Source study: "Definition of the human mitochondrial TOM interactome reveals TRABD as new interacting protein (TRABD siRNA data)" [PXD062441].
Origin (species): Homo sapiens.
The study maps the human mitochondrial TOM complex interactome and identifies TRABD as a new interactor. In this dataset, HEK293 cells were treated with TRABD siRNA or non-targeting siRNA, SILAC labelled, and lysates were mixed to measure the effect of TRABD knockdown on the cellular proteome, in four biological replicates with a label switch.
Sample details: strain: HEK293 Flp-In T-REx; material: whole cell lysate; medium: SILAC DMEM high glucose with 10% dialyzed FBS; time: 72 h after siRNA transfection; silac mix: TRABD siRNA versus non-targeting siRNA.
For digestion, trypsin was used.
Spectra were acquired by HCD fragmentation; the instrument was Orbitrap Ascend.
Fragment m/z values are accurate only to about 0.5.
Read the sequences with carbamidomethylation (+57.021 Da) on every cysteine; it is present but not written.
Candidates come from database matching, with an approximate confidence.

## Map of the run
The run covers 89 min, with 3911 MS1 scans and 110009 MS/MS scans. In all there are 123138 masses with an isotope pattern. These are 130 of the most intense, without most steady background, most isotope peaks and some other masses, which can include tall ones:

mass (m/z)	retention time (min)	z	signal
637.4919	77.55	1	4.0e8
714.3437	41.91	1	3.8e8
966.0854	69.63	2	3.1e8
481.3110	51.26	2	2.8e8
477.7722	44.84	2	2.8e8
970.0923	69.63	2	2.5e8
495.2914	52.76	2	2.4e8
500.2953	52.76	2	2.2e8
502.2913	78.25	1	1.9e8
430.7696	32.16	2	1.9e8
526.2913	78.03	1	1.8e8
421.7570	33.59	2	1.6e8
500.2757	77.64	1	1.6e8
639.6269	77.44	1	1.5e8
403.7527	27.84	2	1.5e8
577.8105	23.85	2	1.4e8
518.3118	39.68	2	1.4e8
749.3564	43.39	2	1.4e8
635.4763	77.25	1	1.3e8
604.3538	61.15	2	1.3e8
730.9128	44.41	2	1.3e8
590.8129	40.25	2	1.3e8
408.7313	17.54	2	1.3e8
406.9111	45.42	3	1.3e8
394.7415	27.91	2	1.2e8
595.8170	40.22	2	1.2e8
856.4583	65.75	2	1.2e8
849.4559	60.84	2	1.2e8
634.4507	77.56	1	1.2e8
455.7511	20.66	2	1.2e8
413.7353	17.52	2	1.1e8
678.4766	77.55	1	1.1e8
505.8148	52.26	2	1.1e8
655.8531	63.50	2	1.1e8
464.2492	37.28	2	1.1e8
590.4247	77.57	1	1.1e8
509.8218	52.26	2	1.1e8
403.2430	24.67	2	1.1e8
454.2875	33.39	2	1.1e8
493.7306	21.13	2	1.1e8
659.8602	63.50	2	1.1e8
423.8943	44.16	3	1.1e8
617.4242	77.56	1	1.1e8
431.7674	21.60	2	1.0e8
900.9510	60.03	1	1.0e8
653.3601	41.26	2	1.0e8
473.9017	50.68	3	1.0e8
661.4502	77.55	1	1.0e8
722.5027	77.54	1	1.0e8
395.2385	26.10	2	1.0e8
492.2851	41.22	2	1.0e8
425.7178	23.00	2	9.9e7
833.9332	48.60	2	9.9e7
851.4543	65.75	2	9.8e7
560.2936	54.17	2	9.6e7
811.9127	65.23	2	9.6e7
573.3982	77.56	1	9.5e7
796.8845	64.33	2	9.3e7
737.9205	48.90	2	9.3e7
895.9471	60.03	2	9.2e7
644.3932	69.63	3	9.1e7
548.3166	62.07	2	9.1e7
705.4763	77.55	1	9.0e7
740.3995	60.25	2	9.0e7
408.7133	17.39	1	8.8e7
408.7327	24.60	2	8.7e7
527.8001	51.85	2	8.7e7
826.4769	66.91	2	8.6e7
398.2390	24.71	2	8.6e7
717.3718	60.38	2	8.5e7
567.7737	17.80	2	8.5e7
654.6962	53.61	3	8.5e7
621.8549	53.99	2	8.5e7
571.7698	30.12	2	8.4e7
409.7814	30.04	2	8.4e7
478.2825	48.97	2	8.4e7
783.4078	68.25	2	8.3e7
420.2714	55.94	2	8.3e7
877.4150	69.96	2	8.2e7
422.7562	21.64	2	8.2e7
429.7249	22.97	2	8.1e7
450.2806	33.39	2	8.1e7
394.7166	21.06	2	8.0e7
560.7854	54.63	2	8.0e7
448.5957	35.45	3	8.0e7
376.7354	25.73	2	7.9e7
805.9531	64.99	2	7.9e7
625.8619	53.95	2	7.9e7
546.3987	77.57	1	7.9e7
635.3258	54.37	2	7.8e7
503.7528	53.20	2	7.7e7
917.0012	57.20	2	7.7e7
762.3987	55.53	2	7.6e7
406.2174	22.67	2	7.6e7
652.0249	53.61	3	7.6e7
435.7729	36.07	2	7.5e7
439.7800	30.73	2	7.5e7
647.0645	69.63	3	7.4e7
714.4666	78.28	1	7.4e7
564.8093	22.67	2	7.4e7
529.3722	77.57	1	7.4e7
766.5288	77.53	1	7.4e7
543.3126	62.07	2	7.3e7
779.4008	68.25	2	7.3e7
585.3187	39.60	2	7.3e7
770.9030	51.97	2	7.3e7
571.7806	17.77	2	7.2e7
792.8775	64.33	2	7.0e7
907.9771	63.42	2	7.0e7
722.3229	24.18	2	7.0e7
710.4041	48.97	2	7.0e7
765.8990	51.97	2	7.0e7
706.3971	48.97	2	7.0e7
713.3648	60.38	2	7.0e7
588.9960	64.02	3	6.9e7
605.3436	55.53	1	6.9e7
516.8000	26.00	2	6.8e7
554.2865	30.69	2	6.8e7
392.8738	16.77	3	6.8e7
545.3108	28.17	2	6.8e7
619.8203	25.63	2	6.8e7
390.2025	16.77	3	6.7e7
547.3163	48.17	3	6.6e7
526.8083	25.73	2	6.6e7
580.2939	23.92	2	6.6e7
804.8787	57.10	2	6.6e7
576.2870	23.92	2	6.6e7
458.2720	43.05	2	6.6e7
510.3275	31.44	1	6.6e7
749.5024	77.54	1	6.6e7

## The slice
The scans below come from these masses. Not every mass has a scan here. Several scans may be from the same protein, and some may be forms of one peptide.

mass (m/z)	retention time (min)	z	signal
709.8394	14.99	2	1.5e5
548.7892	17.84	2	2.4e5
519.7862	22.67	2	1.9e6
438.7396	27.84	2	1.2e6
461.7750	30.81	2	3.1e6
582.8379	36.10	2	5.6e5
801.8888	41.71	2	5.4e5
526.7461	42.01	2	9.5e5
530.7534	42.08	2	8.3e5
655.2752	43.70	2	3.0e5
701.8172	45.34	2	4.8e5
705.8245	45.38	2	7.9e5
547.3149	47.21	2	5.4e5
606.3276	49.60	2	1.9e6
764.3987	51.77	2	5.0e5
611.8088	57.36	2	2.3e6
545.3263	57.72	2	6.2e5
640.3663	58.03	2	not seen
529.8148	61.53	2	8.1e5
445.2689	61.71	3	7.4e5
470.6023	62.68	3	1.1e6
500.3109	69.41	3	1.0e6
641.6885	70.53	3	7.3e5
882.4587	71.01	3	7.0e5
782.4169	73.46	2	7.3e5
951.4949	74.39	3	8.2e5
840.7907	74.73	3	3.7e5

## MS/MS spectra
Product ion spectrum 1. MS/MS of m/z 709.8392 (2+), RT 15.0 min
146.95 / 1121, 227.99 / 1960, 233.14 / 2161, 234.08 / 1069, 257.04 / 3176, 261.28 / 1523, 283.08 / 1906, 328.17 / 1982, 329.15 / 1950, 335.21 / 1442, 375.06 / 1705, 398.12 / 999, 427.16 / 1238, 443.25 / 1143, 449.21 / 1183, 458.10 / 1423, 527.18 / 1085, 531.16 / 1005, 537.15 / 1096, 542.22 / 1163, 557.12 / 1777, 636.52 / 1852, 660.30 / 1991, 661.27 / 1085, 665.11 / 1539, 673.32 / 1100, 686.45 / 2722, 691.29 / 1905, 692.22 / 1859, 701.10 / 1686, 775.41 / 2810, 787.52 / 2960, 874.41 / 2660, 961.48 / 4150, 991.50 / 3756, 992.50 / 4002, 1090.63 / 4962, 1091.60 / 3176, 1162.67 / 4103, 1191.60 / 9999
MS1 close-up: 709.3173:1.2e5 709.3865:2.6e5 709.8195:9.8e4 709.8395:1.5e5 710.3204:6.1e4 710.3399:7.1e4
ID: VQTESSTGSVGSNR[Label:13C(6)15N(4)]
Conf.: 0.99
Annotated peaks: 443.25 = y4, 542.22 = y5, 686.45 = y7, 787.52 = y8, 874.41 = y9, 961.48 = y10, 1090.63 = y11, 1191.60 = y12, 660.30 = y13(2+), 227.99 = b2, 458.10 = b4, 527.18 = b5-H2O, 701.10 = prec-H2O(2+), 1091.60 = y11 M+1

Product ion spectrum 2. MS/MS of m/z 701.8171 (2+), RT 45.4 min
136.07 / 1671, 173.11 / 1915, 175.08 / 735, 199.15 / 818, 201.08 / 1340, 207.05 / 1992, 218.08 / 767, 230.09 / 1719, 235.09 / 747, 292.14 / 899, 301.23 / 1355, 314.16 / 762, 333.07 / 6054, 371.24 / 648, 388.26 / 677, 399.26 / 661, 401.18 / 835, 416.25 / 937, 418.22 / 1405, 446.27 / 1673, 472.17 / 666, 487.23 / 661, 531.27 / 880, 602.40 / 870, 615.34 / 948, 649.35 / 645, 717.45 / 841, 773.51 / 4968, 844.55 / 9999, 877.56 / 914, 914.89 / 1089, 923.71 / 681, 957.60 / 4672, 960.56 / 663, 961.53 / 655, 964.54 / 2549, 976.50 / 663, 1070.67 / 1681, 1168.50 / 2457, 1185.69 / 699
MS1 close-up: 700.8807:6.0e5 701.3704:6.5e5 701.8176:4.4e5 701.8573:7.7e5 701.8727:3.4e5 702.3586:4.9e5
ID: AYGFSCDGEGVLK
Conf.: 0.99
Annotated peaks: 416.25 = y4, 602.40 = y6, 717.45 = y7, 877.56 = y8, 964.54 = y9, 1168.50 = y11, 235.09 = b2, 292.14 = b3, 399.26 = y4-NH3, 218.08 = b2-NH3, 207.05 = a2, 136.07 = immonium Y

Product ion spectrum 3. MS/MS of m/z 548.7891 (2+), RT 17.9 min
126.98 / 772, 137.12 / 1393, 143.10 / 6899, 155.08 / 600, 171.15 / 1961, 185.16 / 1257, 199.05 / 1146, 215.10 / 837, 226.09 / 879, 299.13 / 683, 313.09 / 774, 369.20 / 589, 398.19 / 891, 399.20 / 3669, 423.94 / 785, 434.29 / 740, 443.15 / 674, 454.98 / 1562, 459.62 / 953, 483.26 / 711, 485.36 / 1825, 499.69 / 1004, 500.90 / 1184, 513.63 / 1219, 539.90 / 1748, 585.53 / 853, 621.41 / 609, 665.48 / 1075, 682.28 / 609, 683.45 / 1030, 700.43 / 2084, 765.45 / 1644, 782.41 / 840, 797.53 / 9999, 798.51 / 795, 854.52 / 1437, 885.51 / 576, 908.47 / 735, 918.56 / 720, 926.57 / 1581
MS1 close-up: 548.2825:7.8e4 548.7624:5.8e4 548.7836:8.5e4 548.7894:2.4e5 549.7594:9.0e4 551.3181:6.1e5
ID: GLEPSQSTAAK[Label:13C(6)15N(2)]
Conf.: 0.99
Annotated peaks: 155.08 = y1, 226.09 = y2, 398.19 = y4, 485.36 = y5, 700.43 = y7, 797.53 = y8, 399.20 = y8(2+), 926.57 = y9, 171.15 = b2, 137.12 = y1-H2O, 683.45 = y7-NH3, 908.47 = y9-H2O, 454.98 = y9-H2O(2+), 782.41 = b8-H2O, 854.52 = b9-NH3, 143.10 = a2, 369.20 = a4, 539.90 = prec-H2O(2+), 798.51 = y8 M+1

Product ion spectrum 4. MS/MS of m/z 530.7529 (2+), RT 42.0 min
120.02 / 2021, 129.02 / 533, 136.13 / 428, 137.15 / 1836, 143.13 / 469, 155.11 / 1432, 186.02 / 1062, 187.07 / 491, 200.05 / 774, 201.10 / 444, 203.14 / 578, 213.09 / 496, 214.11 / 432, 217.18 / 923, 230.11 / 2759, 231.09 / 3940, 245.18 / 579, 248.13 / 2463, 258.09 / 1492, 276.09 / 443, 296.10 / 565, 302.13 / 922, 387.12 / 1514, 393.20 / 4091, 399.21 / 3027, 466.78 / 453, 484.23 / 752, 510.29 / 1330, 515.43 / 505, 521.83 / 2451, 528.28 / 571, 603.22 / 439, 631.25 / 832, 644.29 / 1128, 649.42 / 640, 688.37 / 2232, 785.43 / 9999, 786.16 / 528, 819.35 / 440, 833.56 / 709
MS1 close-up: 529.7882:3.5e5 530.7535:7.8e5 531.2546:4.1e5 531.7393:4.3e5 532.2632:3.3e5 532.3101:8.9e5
ID: QFPCEPFK[Label:13C(6)15N(2)]
Conf.: 0.99
Annotated peaks: 155.11 = y1, 302.13 = y2, 399.21 = y3, 528.28 = y4, 688.37 = y5, 785.43 = y6, 393.20 = y6(2+), 466.78 = y7(2+), 276.09 = b2, 137.15 = y1-H2O, 510.29 = y4-H2O, 258.09 = b2-H2O, 644.29 = b5-H2O, 248.13 = a2, 521.83 = prec-H2O(2+), 120.02 = immonium F

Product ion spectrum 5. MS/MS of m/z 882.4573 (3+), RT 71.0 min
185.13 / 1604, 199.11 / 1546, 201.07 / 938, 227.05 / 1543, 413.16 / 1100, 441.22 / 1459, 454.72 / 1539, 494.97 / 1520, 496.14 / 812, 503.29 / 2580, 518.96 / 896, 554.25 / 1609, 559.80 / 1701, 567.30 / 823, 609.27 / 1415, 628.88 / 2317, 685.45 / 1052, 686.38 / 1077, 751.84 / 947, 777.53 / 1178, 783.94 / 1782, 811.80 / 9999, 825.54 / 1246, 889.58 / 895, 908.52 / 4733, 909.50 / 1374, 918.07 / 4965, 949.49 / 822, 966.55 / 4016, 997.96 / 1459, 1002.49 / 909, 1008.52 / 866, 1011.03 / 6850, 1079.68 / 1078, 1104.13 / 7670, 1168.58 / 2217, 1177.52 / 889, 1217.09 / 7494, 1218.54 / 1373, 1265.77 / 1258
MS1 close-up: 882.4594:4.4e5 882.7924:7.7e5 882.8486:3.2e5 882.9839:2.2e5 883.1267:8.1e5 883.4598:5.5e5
ID: IVPEGEWGQFMDALR[Label:13C(6)15N(4)]EPLPATLR[Label:13C(6)15N(4)]
Conf.: 0.99
Annotated peaks: 185.13 = y1, 567.30 = y5, 777.53 = y7, 751.84 = y13(2+), 825.54 = y14(2+), 918.07 = y16(2+), 1011.03 = y17(2+), 1104.13 = y19(2+), 1168.58 = y20(2+), 1217.09 = y21(2+), 811.80 = y21(3+), 1079.68 = b19-H2O(2+), 628.88 = y11(2+) or b11-H2O(2+), 686.38 = y12(2+) or b12-H2O(2+), 889.58 = y15(2+) or y8-NH3

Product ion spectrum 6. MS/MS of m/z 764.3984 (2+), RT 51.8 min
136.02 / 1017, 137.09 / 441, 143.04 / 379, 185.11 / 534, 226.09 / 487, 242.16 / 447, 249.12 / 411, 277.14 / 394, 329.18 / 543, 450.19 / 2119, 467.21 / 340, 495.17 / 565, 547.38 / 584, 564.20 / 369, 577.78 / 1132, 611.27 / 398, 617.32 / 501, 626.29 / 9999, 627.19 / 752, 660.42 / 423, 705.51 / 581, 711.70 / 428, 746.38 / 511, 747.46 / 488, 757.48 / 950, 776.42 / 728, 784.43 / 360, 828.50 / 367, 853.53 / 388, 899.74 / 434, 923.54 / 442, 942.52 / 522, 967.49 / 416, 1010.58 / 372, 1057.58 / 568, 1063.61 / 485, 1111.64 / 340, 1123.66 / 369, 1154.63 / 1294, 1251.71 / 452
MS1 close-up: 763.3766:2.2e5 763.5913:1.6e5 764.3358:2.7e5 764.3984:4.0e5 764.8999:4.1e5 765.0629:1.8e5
ID: LYPPDNAPLAFSSK[Label:13C(6)15N(2)]
Conf.: 0.99
Annotated peaks: 242.16 = y2, 329.18 = y3, 547.38 = y5, 660.42 = y6, 757.48 = y7, 828.50 = y8, 942.52 = y9, 1057.58 = y10, 1154.63 = y11, 577.78 = y11(2+), 1251.71 = y12, 626.29 = y12(2+), 277.14 = b2, 617.32 = y12-H2O(2+), 249.12 = a2, 136.02 = immonium Y

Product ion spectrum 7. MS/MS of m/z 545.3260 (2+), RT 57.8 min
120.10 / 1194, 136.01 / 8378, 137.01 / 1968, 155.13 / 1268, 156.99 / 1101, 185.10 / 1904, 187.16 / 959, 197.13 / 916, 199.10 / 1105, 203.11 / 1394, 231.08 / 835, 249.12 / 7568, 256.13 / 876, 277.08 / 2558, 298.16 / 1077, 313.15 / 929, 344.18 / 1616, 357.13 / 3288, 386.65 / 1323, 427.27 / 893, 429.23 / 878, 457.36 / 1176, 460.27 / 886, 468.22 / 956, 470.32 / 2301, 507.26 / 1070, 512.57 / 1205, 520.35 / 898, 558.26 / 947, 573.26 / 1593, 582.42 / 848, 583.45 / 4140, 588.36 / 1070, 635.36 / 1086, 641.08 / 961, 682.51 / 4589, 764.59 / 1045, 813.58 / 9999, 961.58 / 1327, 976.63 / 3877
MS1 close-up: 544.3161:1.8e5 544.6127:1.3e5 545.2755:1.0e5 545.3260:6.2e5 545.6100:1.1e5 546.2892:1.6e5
ID: LYMVLITTK[Label:13C(6)15N(2)]
Conf.: 0.99
Annotated peaks: 155.13 = y1, 256.13 = y2, 357.13 = y3, 470.32 = y4, 583.45 = y5, 682.51 = y6, 813.58 = y7, 976.63 = y8, 277.08 = b2, 507.26 = b4, 249.12 = a2, 136.01 = immonium Y

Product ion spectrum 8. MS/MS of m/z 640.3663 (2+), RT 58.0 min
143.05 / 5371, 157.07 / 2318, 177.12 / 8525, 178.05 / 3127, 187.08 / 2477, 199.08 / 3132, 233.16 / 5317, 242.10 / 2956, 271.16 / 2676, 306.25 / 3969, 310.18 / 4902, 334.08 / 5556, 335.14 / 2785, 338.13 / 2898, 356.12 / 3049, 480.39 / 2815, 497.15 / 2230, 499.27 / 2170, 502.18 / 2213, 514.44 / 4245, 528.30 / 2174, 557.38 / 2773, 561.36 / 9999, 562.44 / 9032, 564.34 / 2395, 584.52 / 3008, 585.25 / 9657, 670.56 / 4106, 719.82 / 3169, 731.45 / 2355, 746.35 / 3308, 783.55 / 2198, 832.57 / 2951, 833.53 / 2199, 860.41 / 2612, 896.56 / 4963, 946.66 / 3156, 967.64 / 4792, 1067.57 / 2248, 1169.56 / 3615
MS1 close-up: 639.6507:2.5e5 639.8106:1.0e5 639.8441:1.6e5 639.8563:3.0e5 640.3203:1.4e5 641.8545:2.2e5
ID: GLAAALLLCQNK[Label:13C(6)15N(2)]
Conf.: 0.90
Annotated peaks: 557.38 = y4, 670.56 = y5, 783.55 = y6, 896.56 = y7, 967.64 = y8, 242.10 = b3, 497.15 = b6, 143.05 = a2

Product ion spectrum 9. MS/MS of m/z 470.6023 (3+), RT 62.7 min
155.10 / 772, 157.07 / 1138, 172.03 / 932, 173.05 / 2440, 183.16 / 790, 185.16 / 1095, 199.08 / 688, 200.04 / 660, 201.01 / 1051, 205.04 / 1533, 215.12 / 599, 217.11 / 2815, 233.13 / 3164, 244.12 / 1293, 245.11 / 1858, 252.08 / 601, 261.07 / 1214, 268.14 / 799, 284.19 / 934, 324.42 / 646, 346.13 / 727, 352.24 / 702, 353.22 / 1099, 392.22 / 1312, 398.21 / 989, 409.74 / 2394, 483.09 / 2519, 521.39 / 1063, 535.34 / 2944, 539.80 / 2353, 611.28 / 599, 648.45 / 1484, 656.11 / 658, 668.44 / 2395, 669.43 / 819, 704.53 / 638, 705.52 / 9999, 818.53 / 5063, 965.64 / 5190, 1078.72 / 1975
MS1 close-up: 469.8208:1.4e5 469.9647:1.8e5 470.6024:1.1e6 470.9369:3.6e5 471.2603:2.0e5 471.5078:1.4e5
ID: VTMLFLGLHNVR[Label:13C(6)15N(4)]
Conf.: 0.99
Annotated peaks: 185.16 = y1, 284.19 = y2, 398.21 = y3, 535.34 = y4, 648.45 = y5, 818.53 = y7, 409.74 = y7(2+), 965.64 = y8, 1078.72 = y9, 539.80 = y9(2+), 656.11 = y11(2+), 183.16 = b2-H2O, 353.22 = y6(2+) or b6(2+), 705.52 = y6 or b6

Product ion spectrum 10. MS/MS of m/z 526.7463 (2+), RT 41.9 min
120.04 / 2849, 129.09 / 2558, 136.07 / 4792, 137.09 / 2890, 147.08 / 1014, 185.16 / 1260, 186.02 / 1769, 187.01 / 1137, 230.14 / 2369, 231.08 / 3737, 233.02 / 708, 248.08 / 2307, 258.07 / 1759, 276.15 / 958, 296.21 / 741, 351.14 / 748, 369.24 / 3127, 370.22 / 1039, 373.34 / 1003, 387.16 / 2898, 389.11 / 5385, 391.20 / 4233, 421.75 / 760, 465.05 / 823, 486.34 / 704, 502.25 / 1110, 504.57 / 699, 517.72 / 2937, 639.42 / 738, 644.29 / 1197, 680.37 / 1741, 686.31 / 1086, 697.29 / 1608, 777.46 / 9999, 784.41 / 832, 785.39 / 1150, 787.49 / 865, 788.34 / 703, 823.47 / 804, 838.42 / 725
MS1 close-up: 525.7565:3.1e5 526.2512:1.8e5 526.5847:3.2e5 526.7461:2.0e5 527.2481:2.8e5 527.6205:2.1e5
Against scan 4, this peptide measures about 8.01 Da lighter. The peaks in common include that scan's b2. Shifted by that mass, divided by the ion's charge: that scan's y1 to 147.08, y3 to 391.20, y5 to 680.37, y6 to 777.46, y6(2+) to 389.11.
ID: QFPCEPFK
Conf.: 0.95
Annotated peaks: 147.08 = y1, 391.20 = y3, 680.37 = y5, 777.46 = y6, 389.11 = y6(2+), 276.15 = b2, 373.34 = b3, 129.09 = y1-H2O, 502.25 = y4-H2O, 258.07 = b2-H2O, 644.29 = b5-H2O, 248.08 = a2, 517.72 = prec-H2O(2+), 120.04 = immonium F

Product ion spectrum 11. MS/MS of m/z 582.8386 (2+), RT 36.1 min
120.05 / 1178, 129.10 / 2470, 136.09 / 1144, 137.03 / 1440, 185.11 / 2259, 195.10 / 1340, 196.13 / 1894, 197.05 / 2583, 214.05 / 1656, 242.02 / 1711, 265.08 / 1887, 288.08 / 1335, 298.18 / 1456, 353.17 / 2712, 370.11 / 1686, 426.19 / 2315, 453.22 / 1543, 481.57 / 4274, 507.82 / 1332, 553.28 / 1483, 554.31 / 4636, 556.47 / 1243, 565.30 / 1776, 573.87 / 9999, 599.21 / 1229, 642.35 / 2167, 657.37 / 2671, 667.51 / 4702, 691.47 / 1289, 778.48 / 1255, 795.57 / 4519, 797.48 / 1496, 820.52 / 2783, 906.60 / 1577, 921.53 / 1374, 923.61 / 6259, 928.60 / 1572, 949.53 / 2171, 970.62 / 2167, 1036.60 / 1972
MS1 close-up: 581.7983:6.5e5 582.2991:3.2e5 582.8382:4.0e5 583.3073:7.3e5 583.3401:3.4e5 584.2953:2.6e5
ID: QLQQLQQLR[Label:13C(6)15N(4)]
Conf.: 0.99
Annotated peaks: 185.11 = y1, 298.18 = y2, 426.19 = y3, 554.31 = y4, 667.51 = y5, 795.57 = y6, 923.61 = y7, 1036.60 = y8, 242.02 = b2, 370.11 = b3, 778.48 = y6-NH3, 353.17 = b3-NH3, 214.05 = a2, 573.87 = prec-H2O(2+)

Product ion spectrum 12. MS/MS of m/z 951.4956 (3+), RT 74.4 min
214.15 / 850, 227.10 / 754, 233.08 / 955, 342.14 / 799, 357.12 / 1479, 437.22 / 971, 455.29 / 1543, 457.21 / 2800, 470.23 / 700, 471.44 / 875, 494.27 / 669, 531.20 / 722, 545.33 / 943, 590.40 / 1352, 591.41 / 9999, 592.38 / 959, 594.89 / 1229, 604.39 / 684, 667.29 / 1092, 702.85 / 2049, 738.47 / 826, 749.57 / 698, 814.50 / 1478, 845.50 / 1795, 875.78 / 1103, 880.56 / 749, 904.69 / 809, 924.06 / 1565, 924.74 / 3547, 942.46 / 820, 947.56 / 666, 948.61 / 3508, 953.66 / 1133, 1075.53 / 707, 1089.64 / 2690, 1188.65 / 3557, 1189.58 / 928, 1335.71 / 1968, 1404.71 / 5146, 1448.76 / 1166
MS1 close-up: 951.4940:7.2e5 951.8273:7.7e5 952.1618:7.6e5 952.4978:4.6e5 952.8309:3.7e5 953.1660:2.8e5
ID: LFGFK[Label:13C(6)15N(2)]EDPFVFIPEDDPLFPPIEK[Label:13C(6)15N(2)]
Conf.: 0.90
Annotated peaks: 494.27 = y4, 591.41 = y5, 738.47 = y6, 948.61 = y8, 1404.71 = y12, 702.85 = y12(2+), 845.50 = b7, 942.46 = b8, 1089.64 = b9, 545.33 = b9(2+), 1188.65 = b10, 594.89 = b10(2+), 1335.71 = b11, 1448.76 = b12, 437.22 = a4, 233.08 = b4(2+) or a2, 592.38 = y5 M+1, 1189.58 = b10 M+1

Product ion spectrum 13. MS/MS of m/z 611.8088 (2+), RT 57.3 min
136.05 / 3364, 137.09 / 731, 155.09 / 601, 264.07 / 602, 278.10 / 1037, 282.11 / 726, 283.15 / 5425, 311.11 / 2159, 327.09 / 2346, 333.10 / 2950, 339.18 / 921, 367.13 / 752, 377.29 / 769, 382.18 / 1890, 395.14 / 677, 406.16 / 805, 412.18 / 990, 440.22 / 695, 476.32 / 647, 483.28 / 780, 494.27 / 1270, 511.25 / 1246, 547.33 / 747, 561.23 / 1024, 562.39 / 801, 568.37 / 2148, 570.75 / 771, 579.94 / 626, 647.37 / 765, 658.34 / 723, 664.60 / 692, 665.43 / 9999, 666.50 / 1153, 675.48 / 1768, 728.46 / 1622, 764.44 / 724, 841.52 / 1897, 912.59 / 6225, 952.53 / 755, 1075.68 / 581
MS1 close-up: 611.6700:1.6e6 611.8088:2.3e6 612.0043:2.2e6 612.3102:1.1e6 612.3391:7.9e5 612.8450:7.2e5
ID: FYALDPSFPR[Label:13C(6)15N(4)]
Conf.: 0.99
Annotated peaks: 282.11 = y2, 728.46 = y6, 841.52 = y7, 912.59 = y8, 1075.68 = y9, 311.11 = b2, 382.18 = b3, 283.15 = a2, 136.05 = immonium Y

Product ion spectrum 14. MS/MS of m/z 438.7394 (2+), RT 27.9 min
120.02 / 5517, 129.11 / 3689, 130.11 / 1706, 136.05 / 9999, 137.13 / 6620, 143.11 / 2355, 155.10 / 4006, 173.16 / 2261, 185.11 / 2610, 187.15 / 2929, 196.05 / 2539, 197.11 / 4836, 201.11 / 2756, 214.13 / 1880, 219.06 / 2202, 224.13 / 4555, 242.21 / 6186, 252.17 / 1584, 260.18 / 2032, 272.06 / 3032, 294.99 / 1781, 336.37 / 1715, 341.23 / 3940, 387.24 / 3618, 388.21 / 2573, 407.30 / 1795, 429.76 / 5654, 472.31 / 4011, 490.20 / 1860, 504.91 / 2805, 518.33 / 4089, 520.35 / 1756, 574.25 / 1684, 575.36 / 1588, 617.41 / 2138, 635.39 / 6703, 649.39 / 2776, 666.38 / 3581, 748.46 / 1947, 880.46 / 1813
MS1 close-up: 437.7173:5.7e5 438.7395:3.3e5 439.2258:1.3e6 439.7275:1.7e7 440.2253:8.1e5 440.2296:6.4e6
ID: QLYMVSK[Label:13C(6)15N(2)]
Conf.: 0.99
Annotated peaks: 155.10 = y1, 341.23 = y3, 472.31 = y4, 635.39 = y5, 748.46 = y6, 387.24 = b3-H2O, 518.33 = b4-H2O, 214.13 = a2, 242.21 = y2 or b2, 617.41 = y5-H2O or b5-H2O, 429.76 = prec-H2O(2+), 136.05 = immonium Y

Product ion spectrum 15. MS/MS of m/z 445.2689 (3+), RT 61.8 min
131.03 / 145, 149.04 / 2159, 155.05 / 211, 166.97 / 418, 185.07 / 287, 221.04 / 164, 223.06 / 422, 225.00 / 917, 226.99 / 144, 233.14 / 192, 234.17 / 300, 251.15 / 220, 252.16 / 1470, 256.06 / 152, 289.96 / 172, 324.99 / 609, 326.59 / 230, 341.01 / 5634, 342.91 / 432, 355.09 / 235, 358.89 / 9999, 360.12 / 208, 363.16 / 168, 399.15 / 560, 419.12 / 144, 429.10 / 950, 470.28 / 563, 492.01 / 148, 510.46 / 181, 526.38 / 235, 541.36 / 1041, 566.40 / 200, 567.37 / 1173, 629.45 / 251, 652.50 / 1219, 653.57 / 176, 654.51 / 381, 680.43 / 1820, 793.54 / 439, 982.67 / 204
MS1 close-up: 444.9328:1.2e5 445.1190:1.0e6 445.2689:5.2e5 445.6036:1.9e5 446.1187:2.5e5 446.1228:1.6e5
ID: TR[Label:13C(6)15N(4)]IEGLLAAFPK[Label:13C(6)15N(2)]
Conf.: 0.99
Annotated peaks: 155.05 = y1, 252.16 = y2, 399.15 = y3, 470.28 = y4, 541.36 = y5, 654.51 = y6, 567.37 = b5, 680.43 = b6, 341.01 = b6(2+), 793.54 = b7, 234.17 = y2-H2O, 251.15 = b2-NH3

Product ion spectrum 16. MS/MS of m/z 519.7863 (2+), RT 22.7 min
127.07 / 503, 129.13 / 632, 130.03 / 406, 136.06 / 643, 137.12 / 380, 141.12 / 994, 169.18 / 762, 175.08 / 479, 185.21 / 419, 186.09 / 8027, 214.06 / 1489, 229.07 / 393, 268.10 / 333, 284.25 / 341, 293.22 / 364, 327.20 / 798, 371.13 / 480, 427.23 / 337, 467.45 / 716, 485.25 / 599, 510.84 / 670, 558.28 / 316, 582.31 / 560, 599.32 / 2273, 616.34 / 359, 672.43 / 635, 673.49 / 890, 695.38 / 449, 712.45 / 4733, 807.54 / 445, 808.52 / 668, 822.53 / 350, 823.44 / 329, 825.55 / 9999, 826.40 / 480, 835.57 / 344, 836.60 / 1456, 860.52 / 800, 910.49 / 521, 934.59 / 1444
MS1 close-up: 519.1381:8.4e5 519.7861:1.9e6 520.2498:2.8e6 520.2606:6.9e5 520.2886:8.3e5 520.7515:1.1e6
ID: NVLLNNSEK[Label:13C(6)15N(2)]
Conf.: 0.99
Annotated peaks: 284.25 = y2, 371.13 = y3, 485.25 = y4, 599.32 = y5, 712.45 = y6, 825.55 = y7, 214.06 = b2, 327.20 = b3, 582.31 = y5-NH3, 695.38 = y6-NH3, 807.54 = y7-H2O, 808.52 = y7-NH3, 186.09 = a2, 510.84 = prec-H2O(2+), 826.40 = y7 M+1

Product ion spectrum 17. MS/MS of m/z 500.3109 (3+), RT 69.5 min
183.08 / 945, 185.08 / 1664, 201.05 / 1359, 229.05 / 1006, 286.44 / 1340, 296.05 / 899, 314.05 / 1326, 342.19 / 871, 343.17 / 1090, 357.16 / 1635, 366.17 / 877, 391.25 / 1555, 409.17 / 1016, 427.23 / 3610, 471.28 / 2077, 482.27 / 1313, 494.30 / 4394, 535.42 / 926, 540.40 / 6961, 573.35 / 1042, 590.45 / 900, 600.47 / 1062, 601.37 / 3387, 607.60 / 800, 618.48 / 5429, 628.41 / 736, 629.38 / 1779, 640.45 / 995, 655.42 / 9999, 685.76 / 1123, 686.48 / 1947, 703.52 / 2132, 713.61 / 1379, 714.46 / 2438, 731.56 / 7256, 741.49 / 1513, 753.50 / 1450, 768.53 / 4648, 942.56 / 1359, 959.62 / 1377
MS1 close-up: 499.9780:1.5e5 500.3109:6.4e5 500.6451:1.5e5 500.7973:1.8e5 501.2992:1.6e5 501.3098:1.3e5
ID: QLR[Label:13C(6)15N(4)]PLLLDLLER[Label:13C(6)15N(4)]
Conf.: 0.99
Annotated peaks: 185.08 = y1, 427.23 = y3, 540.40 = y4, 655.42 = y5, 768.53 = y6, 629.38 = y10(2+), 618.48 = b5, 731.56 = b6, 366.17 = b6(2+), 959.62 = b8, 391.25 = b3-NH3, 600.47 = b5-H2O, 601.37 = b5-NH3, 714.46 = b6-NH3, 590.45 = a5, 494.30 = prec-H2O(3+)

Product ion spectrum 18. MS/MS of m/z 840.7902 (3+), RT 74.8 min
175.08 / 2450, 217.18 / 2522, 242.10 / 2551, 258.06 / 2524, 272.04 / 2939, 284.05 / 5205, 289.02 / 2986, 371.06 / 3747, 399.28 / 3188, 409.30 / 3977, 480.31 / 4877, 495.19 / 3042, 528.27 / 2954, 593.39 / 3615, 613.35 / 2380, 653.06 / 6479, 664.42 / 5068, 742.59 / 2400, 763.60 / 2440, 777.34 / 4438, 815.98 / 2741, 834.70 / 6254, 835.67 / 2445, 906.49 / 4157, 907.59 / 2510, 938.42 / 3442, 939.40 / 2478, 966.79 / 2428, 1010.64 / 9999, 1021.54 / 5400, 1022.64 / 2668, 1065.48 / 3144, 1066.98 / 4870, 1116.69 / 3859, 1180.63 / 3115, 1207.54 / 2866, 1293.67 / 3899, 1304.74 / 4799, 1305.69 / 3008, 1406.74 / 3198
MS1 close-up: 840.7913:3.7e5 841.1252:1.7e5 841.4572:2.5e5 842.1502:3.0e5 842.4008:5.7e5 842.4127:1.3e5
ID: QCVLSTLAQLLLDK[Label:13C(6)15N(2)]DCTVLVGR[Label:13C(6)15N(4)]
Conf.: 0.90
Annotated peaks: 242.10 = y2, 1065.48 = y9, 1180.63 = y10, 1293.67 = y11, 1406.74 = y12, 966.79 = y17(2+), 1010.64 = y18(2+), 1066.98 = y19(2+), 1116.69 = y20(2+), 289.02 = b2, 272.04 = b2-NH3, 371.06 = b3-NH3, 834.70 = prec-H2O(3+)

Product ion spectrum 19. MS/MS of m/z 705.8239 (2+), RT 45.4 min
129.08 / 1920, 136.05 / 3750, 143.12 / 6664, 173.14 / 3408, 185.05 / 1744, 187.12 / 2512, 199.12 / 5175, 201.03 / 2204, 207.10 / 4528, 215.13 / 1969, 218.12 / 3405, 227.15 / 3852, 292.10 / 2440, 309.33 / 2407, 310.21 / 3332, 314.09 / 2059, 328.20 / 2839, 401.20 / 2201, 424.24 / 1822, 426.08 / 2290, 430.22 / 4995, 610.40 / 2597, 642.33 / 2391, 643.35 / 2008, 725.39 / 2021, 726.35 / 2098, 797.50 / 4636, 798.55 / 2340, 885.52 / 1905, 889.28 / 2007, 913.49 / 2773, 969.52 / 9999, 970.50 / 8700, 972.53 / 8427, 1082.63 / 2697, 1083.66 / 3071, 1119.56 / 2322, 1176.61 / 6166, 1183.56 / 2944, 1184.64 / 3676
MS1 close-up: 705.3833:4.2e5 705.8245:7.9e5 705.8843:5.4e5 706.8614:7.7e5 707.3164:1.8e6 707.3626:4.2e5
Relative to scan 2, the neutral mass is about 8.01 Da heavier. The peaks in common include that scan's b3. Shifted by that mass: scan 2's y4 to 424.24, y6 to 610.40, y7 to 725.39, y8 to 885.52, y9 to 972.53.
ID: AYGFSCDGEGVLK[Label:13C(6)15N(2)]
Conf.: 0.99
Annotated peaks: 424.24 = y4, 610.40 = y6, 725.39 = y7, 885.52 = y8, 972.53 = y9, 1119.56 = y10, 1176.61 = y11, 292.10 = b3, 207.10 = a2, 136.05 = immonium Y

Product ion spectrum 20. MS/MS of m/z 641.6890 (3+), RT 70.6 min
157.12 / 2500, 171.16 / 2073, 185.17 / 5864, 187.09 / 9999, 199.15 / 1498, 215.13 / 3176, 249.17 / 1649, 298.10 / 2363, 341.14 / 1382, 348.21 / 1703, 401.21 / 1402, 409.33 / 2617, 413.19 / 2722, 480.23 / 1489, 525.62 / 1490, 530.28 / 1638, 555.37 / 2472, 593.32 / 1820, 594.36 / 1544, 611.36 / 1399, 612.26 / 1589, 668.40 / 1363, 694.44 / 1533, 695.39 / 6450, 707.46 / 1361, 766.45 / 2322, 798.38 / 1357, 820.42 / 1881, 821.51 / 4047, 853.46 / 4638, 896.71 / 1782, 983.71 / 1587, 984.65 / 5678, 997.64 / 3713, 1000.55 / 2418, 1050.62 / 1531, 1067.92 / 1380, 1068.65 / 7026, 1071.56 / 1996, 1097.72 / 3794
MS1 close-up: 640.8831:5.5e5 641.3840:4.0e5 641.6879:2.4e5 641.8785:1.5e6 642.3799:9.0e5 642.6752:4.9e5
ID: VVLAEVIQAFSAPENAVR[Label:13C(6)15N(4)]
Conf.: 0.90
Annotated peaks: 185.17 = y1, 695.39 = y6, 348.21 = y6(2+), 766.45 = y7, 853.46 = y8, 1000.55 = y9, 1071.56 = y10, 199.15 = b2, 611.36 = b6, 820.42 = b16(2+), 593.32 = b6-H2O, 171.16 = a2

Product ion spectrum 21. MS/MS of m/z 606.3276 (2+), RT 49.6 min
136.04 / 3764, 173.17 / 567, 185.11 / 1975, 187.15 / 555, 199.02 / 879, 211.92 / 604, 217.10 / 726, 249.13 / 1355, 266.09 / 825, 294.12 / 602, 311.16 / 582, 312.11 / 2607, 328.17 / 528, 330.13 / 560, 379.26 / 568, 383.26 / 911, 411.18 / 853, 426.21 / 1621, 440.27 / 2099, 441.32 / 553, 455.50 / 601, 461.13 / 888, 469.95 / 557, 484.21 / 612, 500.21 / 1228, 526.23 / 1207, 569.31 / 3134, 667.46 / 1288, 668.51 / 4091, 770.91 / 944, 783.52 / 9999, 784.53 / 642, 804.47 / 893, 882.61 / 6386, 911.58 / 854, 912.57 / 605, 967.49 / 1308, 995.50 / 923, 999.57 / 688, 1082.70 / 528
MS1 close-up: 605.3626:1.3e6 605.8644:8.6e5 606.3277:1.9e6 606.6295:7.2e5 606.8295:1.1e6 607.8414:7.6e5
ID: ESIVDVEGVVR[Label:13C(6)15N(4)]
Conf.: 0.99
Annotated peaks: 185.11 = y1, 383.26 = y3, 440.27 = y4, 569.31 = y5, 668.51 = y6, 783.52 = y7, 882.61 = y8, 995.50 = y9, 1082.70 = y10, 217.10 = b2, 330.13 = b3, 266.09 = y2-H2O, 199.02 = b2-H2O, 312.11 = b3-H2O, 411.18 = b4-H2O, 526.23 = b5-H2O, 999.57 = a10, 441.32 = y4 M+1, 784.53 = y7 M+1

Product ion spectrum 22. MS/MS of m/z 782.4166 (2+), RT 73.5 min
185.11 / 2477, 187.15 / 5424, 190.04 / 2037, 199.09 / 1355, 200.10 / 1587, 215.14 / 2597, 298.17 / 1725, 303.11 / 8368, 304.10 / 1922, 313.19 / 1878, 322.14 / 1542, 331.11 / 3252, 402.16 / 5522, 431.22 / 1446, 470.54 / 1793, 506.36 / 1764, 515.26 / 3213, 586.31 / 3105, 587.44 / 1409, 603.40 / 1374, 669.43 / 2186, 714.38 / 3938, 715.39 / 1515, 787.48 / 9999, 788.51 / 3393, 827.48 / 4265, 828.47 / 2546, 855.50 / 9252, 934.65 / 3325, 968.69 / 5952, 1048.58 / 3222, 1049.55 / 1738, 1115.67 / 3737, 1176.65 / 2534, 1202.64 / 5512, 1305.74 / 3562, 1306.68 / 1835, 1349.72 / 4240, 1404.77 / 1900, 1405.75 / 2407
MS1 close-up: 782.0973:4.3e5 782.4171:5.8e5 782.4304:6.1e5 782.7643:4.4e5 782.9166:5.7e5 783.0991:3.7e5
ID: TLFSFLGEIEELR[Label:13C(6)15N(4)]
Conf.: 0.99
Annotated peaks: 185.11 = y1, 298.17 = y2, 669.43 = y5, 855.50 = y7, 968.69 = y8, 1115.67 = y9, 1202.64 = y10, 1349.72 = y11, 215.14 = b2, 431.22 = b4-H2O, 187.15 = a2

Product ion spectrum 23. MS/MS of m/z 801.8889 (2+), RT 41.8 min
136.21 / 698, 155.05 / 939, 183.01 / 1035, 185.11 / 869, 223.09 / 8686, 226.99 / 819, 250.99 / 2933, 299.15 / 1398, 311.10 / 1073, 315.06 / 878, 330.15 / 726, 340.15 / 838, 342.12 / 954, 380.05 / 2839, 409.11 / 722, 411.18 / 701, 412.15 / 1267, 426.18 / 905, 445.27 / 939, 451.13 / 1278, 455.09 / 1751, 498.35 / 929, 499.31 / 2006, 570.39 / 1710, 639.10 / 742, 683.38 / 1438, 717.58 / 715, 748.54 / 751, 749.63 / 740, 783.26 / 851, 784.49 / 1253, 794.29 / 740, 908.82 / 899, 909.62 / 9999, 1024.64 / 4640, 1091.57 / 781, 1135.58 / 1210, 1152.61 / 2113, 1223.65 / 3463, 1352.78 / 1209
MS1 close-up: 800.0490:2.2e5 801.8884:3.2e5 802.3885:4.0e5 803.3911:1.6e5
ID: SYEAQDPEIASLSGK[Label:13C(6)15N(2)]
Conf.: 0.99
Annotated peaks: 155.05 = y1, 299.15 = y3, 412.15 = y4, 499.31 = y5, 570.39 = y6, 683.38 = y7, 342.12 = y7(2+), 909.62 = y9, 1024.64 = y10, 1152.61 = y11, 1223.65 = y12, 1352.78 = y13, 250.99 = b2, 380.05 = b3, 451.13 = b4, 794.29 = y8-H2O, 1135.58 = y11-NH3, 223.09 = a2, 136.21 = immonium Y

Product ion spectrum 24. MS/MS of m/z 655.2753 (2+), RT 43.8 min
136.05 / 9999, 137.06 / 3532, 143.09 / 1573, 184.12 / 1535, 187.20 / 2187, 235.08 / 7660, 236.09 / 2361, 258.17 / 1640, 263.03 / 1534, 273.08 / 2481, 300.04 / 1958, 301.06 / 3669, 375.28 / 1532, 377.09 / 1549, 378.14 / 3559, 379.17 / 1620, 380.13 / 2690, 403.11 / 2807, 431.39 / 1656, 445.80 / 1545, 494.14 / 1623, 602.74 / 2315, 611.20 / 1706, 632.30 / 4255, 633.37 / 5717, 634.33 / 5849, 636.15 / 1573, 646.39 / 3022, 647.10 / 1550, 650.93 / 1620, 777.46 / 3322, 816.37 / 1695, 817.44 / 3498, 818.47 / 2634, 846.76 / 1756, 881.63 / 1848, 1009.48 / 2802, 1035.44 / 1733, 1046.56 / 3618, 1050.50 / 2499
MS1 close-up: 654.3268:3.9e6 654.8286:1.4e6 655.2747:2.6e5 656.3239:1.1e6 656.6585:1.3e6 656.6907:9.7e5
ID: QMCICADFEK[Label:13C(6)15N(2)]
Conf.: 0.55
Competing matches: other (confidence 0.45)
Annotated peaks: 431.39 = y3, 777.46 = y6, 445.80 = y7(2+), 1050.50 = y8, 403.11 = b3-NH3, 1009.48 = b8-NH3, 646.39 = prec-H2O(2+), 647.10 = prec-NH3(2+)

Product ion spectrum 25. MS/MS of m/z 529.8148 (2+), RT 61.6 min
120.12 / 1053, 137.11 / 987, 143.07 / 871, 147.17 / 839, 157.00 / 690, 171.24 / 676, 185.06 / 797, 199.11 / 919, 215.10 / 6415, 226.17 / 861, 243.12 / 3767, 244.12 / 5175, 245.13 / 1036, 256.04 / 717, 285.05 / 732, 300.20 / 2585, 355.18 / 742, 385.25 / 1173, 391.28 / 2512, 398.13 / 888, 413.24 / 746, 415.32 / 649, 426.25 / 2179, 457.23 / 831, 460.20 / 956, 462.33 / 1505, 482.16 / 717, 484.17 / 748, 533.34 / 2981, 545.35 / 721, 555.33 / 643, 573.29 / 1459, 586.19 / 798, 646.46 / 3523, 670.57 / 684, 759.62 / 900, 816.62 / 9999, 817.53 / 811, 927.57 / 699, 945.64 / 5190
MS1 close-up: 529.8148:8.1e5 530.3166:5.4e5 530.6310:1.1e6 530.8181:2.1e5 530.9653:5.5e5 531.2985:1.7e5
ID: IEGLLAAFPK
Conf.: 0.99
Annotated peaks: 147.17 = y1, 244.12 = y2, 391.28 = y3, 462.33 = y4, 533.34 = y5, 646.46 = y6, 759.62 = y7, 816.62 = y8, 945.64 = y9, 243.12 = b2, 300.20 = b3, 413.24 = b4, 226.17 = y2-H2O, 927.57 = y9-H2O, 215.10 = a2, 385.25 = a4, 120.12 = immonium F, 817.53 = y8 M+1

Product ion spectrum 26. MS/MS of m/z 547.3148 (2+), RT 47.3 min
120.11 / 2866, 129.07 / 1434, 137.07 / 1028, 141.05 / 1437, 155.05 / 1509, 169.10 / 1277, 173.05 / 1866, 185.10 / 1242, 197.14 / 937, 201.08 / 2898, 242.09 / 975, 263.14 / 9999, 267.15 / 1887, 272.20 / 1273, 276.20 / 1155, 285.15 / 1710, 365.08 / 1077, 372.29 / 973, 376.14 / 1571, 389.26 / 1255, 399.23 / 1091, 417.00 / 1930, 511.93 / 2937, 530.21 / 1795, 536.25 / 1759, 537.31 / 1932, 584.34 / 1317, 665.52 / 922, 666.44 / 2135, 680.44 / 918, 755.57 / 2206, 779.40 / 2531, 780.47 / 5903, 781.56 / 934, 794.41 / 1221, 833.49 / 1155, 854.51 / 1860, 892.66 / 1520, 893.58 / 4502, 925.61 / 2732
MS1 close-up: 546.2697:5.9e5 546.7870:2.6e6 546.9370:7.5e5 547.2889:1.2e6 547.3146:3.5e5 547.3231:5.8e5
ID: APAVQDLLTR[Label:13C(6)15N(4)]
Conf.: 0.99
Annotated peaks: 185.10 = y1, 399.23 = y3, 755.57 = y6, 854.51 = y7, 925.61 = y8, 511.93 = y9(2+), 169.10 = b2, 141.05 = a2, 780.47 = a8

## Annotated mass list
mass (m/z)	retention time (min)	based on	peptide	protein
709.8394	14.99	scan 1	VQTESSTGSVGSNR[Label:13C(6)15N(4)]	PELO
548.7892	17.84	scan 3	GLEPSQSTAAK[Label:13C(6)15N(2)]	DDX24
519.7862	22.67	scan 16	NVLLNNSEK[Label:13C(6)15N(2)]	NSUN2
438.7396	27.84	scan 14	QLYMVSK[Label:13C(6)15N(2)]	NSUN2
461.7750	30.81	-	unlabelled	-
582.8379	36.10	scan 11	QLQQLQQLR[Label:13C(6)15N(4)]	SART1
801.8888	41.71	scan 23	SYEAQDPEIASLSGK[Label:13C(6)15N(2)]	C12orf57
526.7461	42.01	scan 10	QFPCEPFK	DARS1
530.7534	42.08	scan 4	QFPCEPFK[Label:13C(6)15N(2)]	DARS1
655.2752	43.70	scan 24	QMCICADFEK[Label:13C(6)15N(2)] (uncertain)	DARS1, if the peptide is right
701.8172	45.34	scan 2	AYGFSCDGEGVLK	C12orf57
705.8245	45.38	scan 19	AYGFSCDGEGVLK[Label:13C(6)15N(2)]	C12orf57
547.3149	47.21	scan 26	APAVQDLLTR[Label:13C(6)15N(4)]	MDN1
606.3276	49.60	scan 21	ESIVDVEGVVR[Label:13C(6)15N(4)]	DARS1
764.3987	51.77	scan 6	LYPPDNAPLAFSSK[Label:13C(6)15N(2)]	SREK1
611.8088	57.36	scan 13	FYALDPSFPR[Label:13C(6)15N(4)]	NSUN2
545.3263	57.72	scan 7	LYMVLITTK[Label:13C(6)15N(2)]	ARCN1
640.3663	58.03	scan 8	GLAAALLLCQNK[Label:13C(6)15N(2)]	SART1
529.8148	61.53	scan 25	IEGLLAAFPK	ARCN1
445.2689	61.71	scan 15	TR[Label:13C(6)15N(4)]IEGLLAAFPK[Label:13C(6)15N(2)]	ARCN1
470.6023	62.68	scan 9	VTMLFLGLHNVR[Label:13C(6)15N(4)]	DARS1
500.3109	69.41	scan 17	QLR[Label:13C(6)15N(4)]PLLLDLLER[Label:13C(6)15N(4)]	MDN1
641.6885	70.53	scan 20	VVLAEVIQAFSAPENAVR[Label:13C(6)15N(4)]	C12orf57
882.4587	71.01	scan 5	IVPEGEWGQFMDALR[Label:13C(6)15N(4)]EPLPATLR[Label:13C(6)15N(4)]	NSUN2
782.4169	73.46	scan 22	TLFSFLGEIEELR[Label:13C(6)15N(4)]	SREK1
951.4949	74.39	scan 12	LFGFK[Label:13C(6)15N(2)]EDPFVFIPEDDPLFPPIEK[Label:13C(6)15N(2)]	NSUN2
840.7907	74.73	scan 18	QCVLSTLAQLLLDK[Label:13C(6)15N(2)]DCTVLVGR[Label:13C(6)15N(4)]	MDN1

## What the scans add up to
- Scans 2, 19, 20 and 23: 3 peptides of Protein C10 (C12orf57, Q99622). These scans cover residues 18-35, 68-80 and 87-101 of its 126 residues.
- Scans 4, 9, 10 and 21: 3 peptides of Aspartate--tRNA ligase, cytoplasmic (DARS1, P14868). These scans cover residues 111-121, 331-338 and 476-487 of its 501 residues. Scan 24 may belong here too.
- Scans 5, 12, 13, 14 and 16: 5 peptides of RNA cytosine C(5)-methyltransferase NSUN2 (NSUN2, Q08J23). These scans cover residues 57-79, 512-545, 559-565 and 569-577 of its 767 residues.
- Scans 6 and 22: 2 peptides of Isoform 2 of Splicing regulatory glutamine/lysine-rich protein 1 (SREK1, Q8WXA9-2). These scans cover residues 37-63 of its 624 residues.
- Scans 7, 15 and 25: 3 peptides of Coatomer subunit delta (ARCN1, P48444). These scans cover residues 27-38 and 64-72 of its 511 residues.
- Scans 8 and 11: 2 peptides of U4/U6.U5 tri-snRNP-associated protein 1 (SART1, O43290). These scans cover residues 511-519 and 637-648 of its 800 residues.
- Scans 17, 18 and 26: 3 peptides of Midasin (MDN1, Q9NU22). These scans cover residues 42-75 and 3340-3349 of its 5596 residues.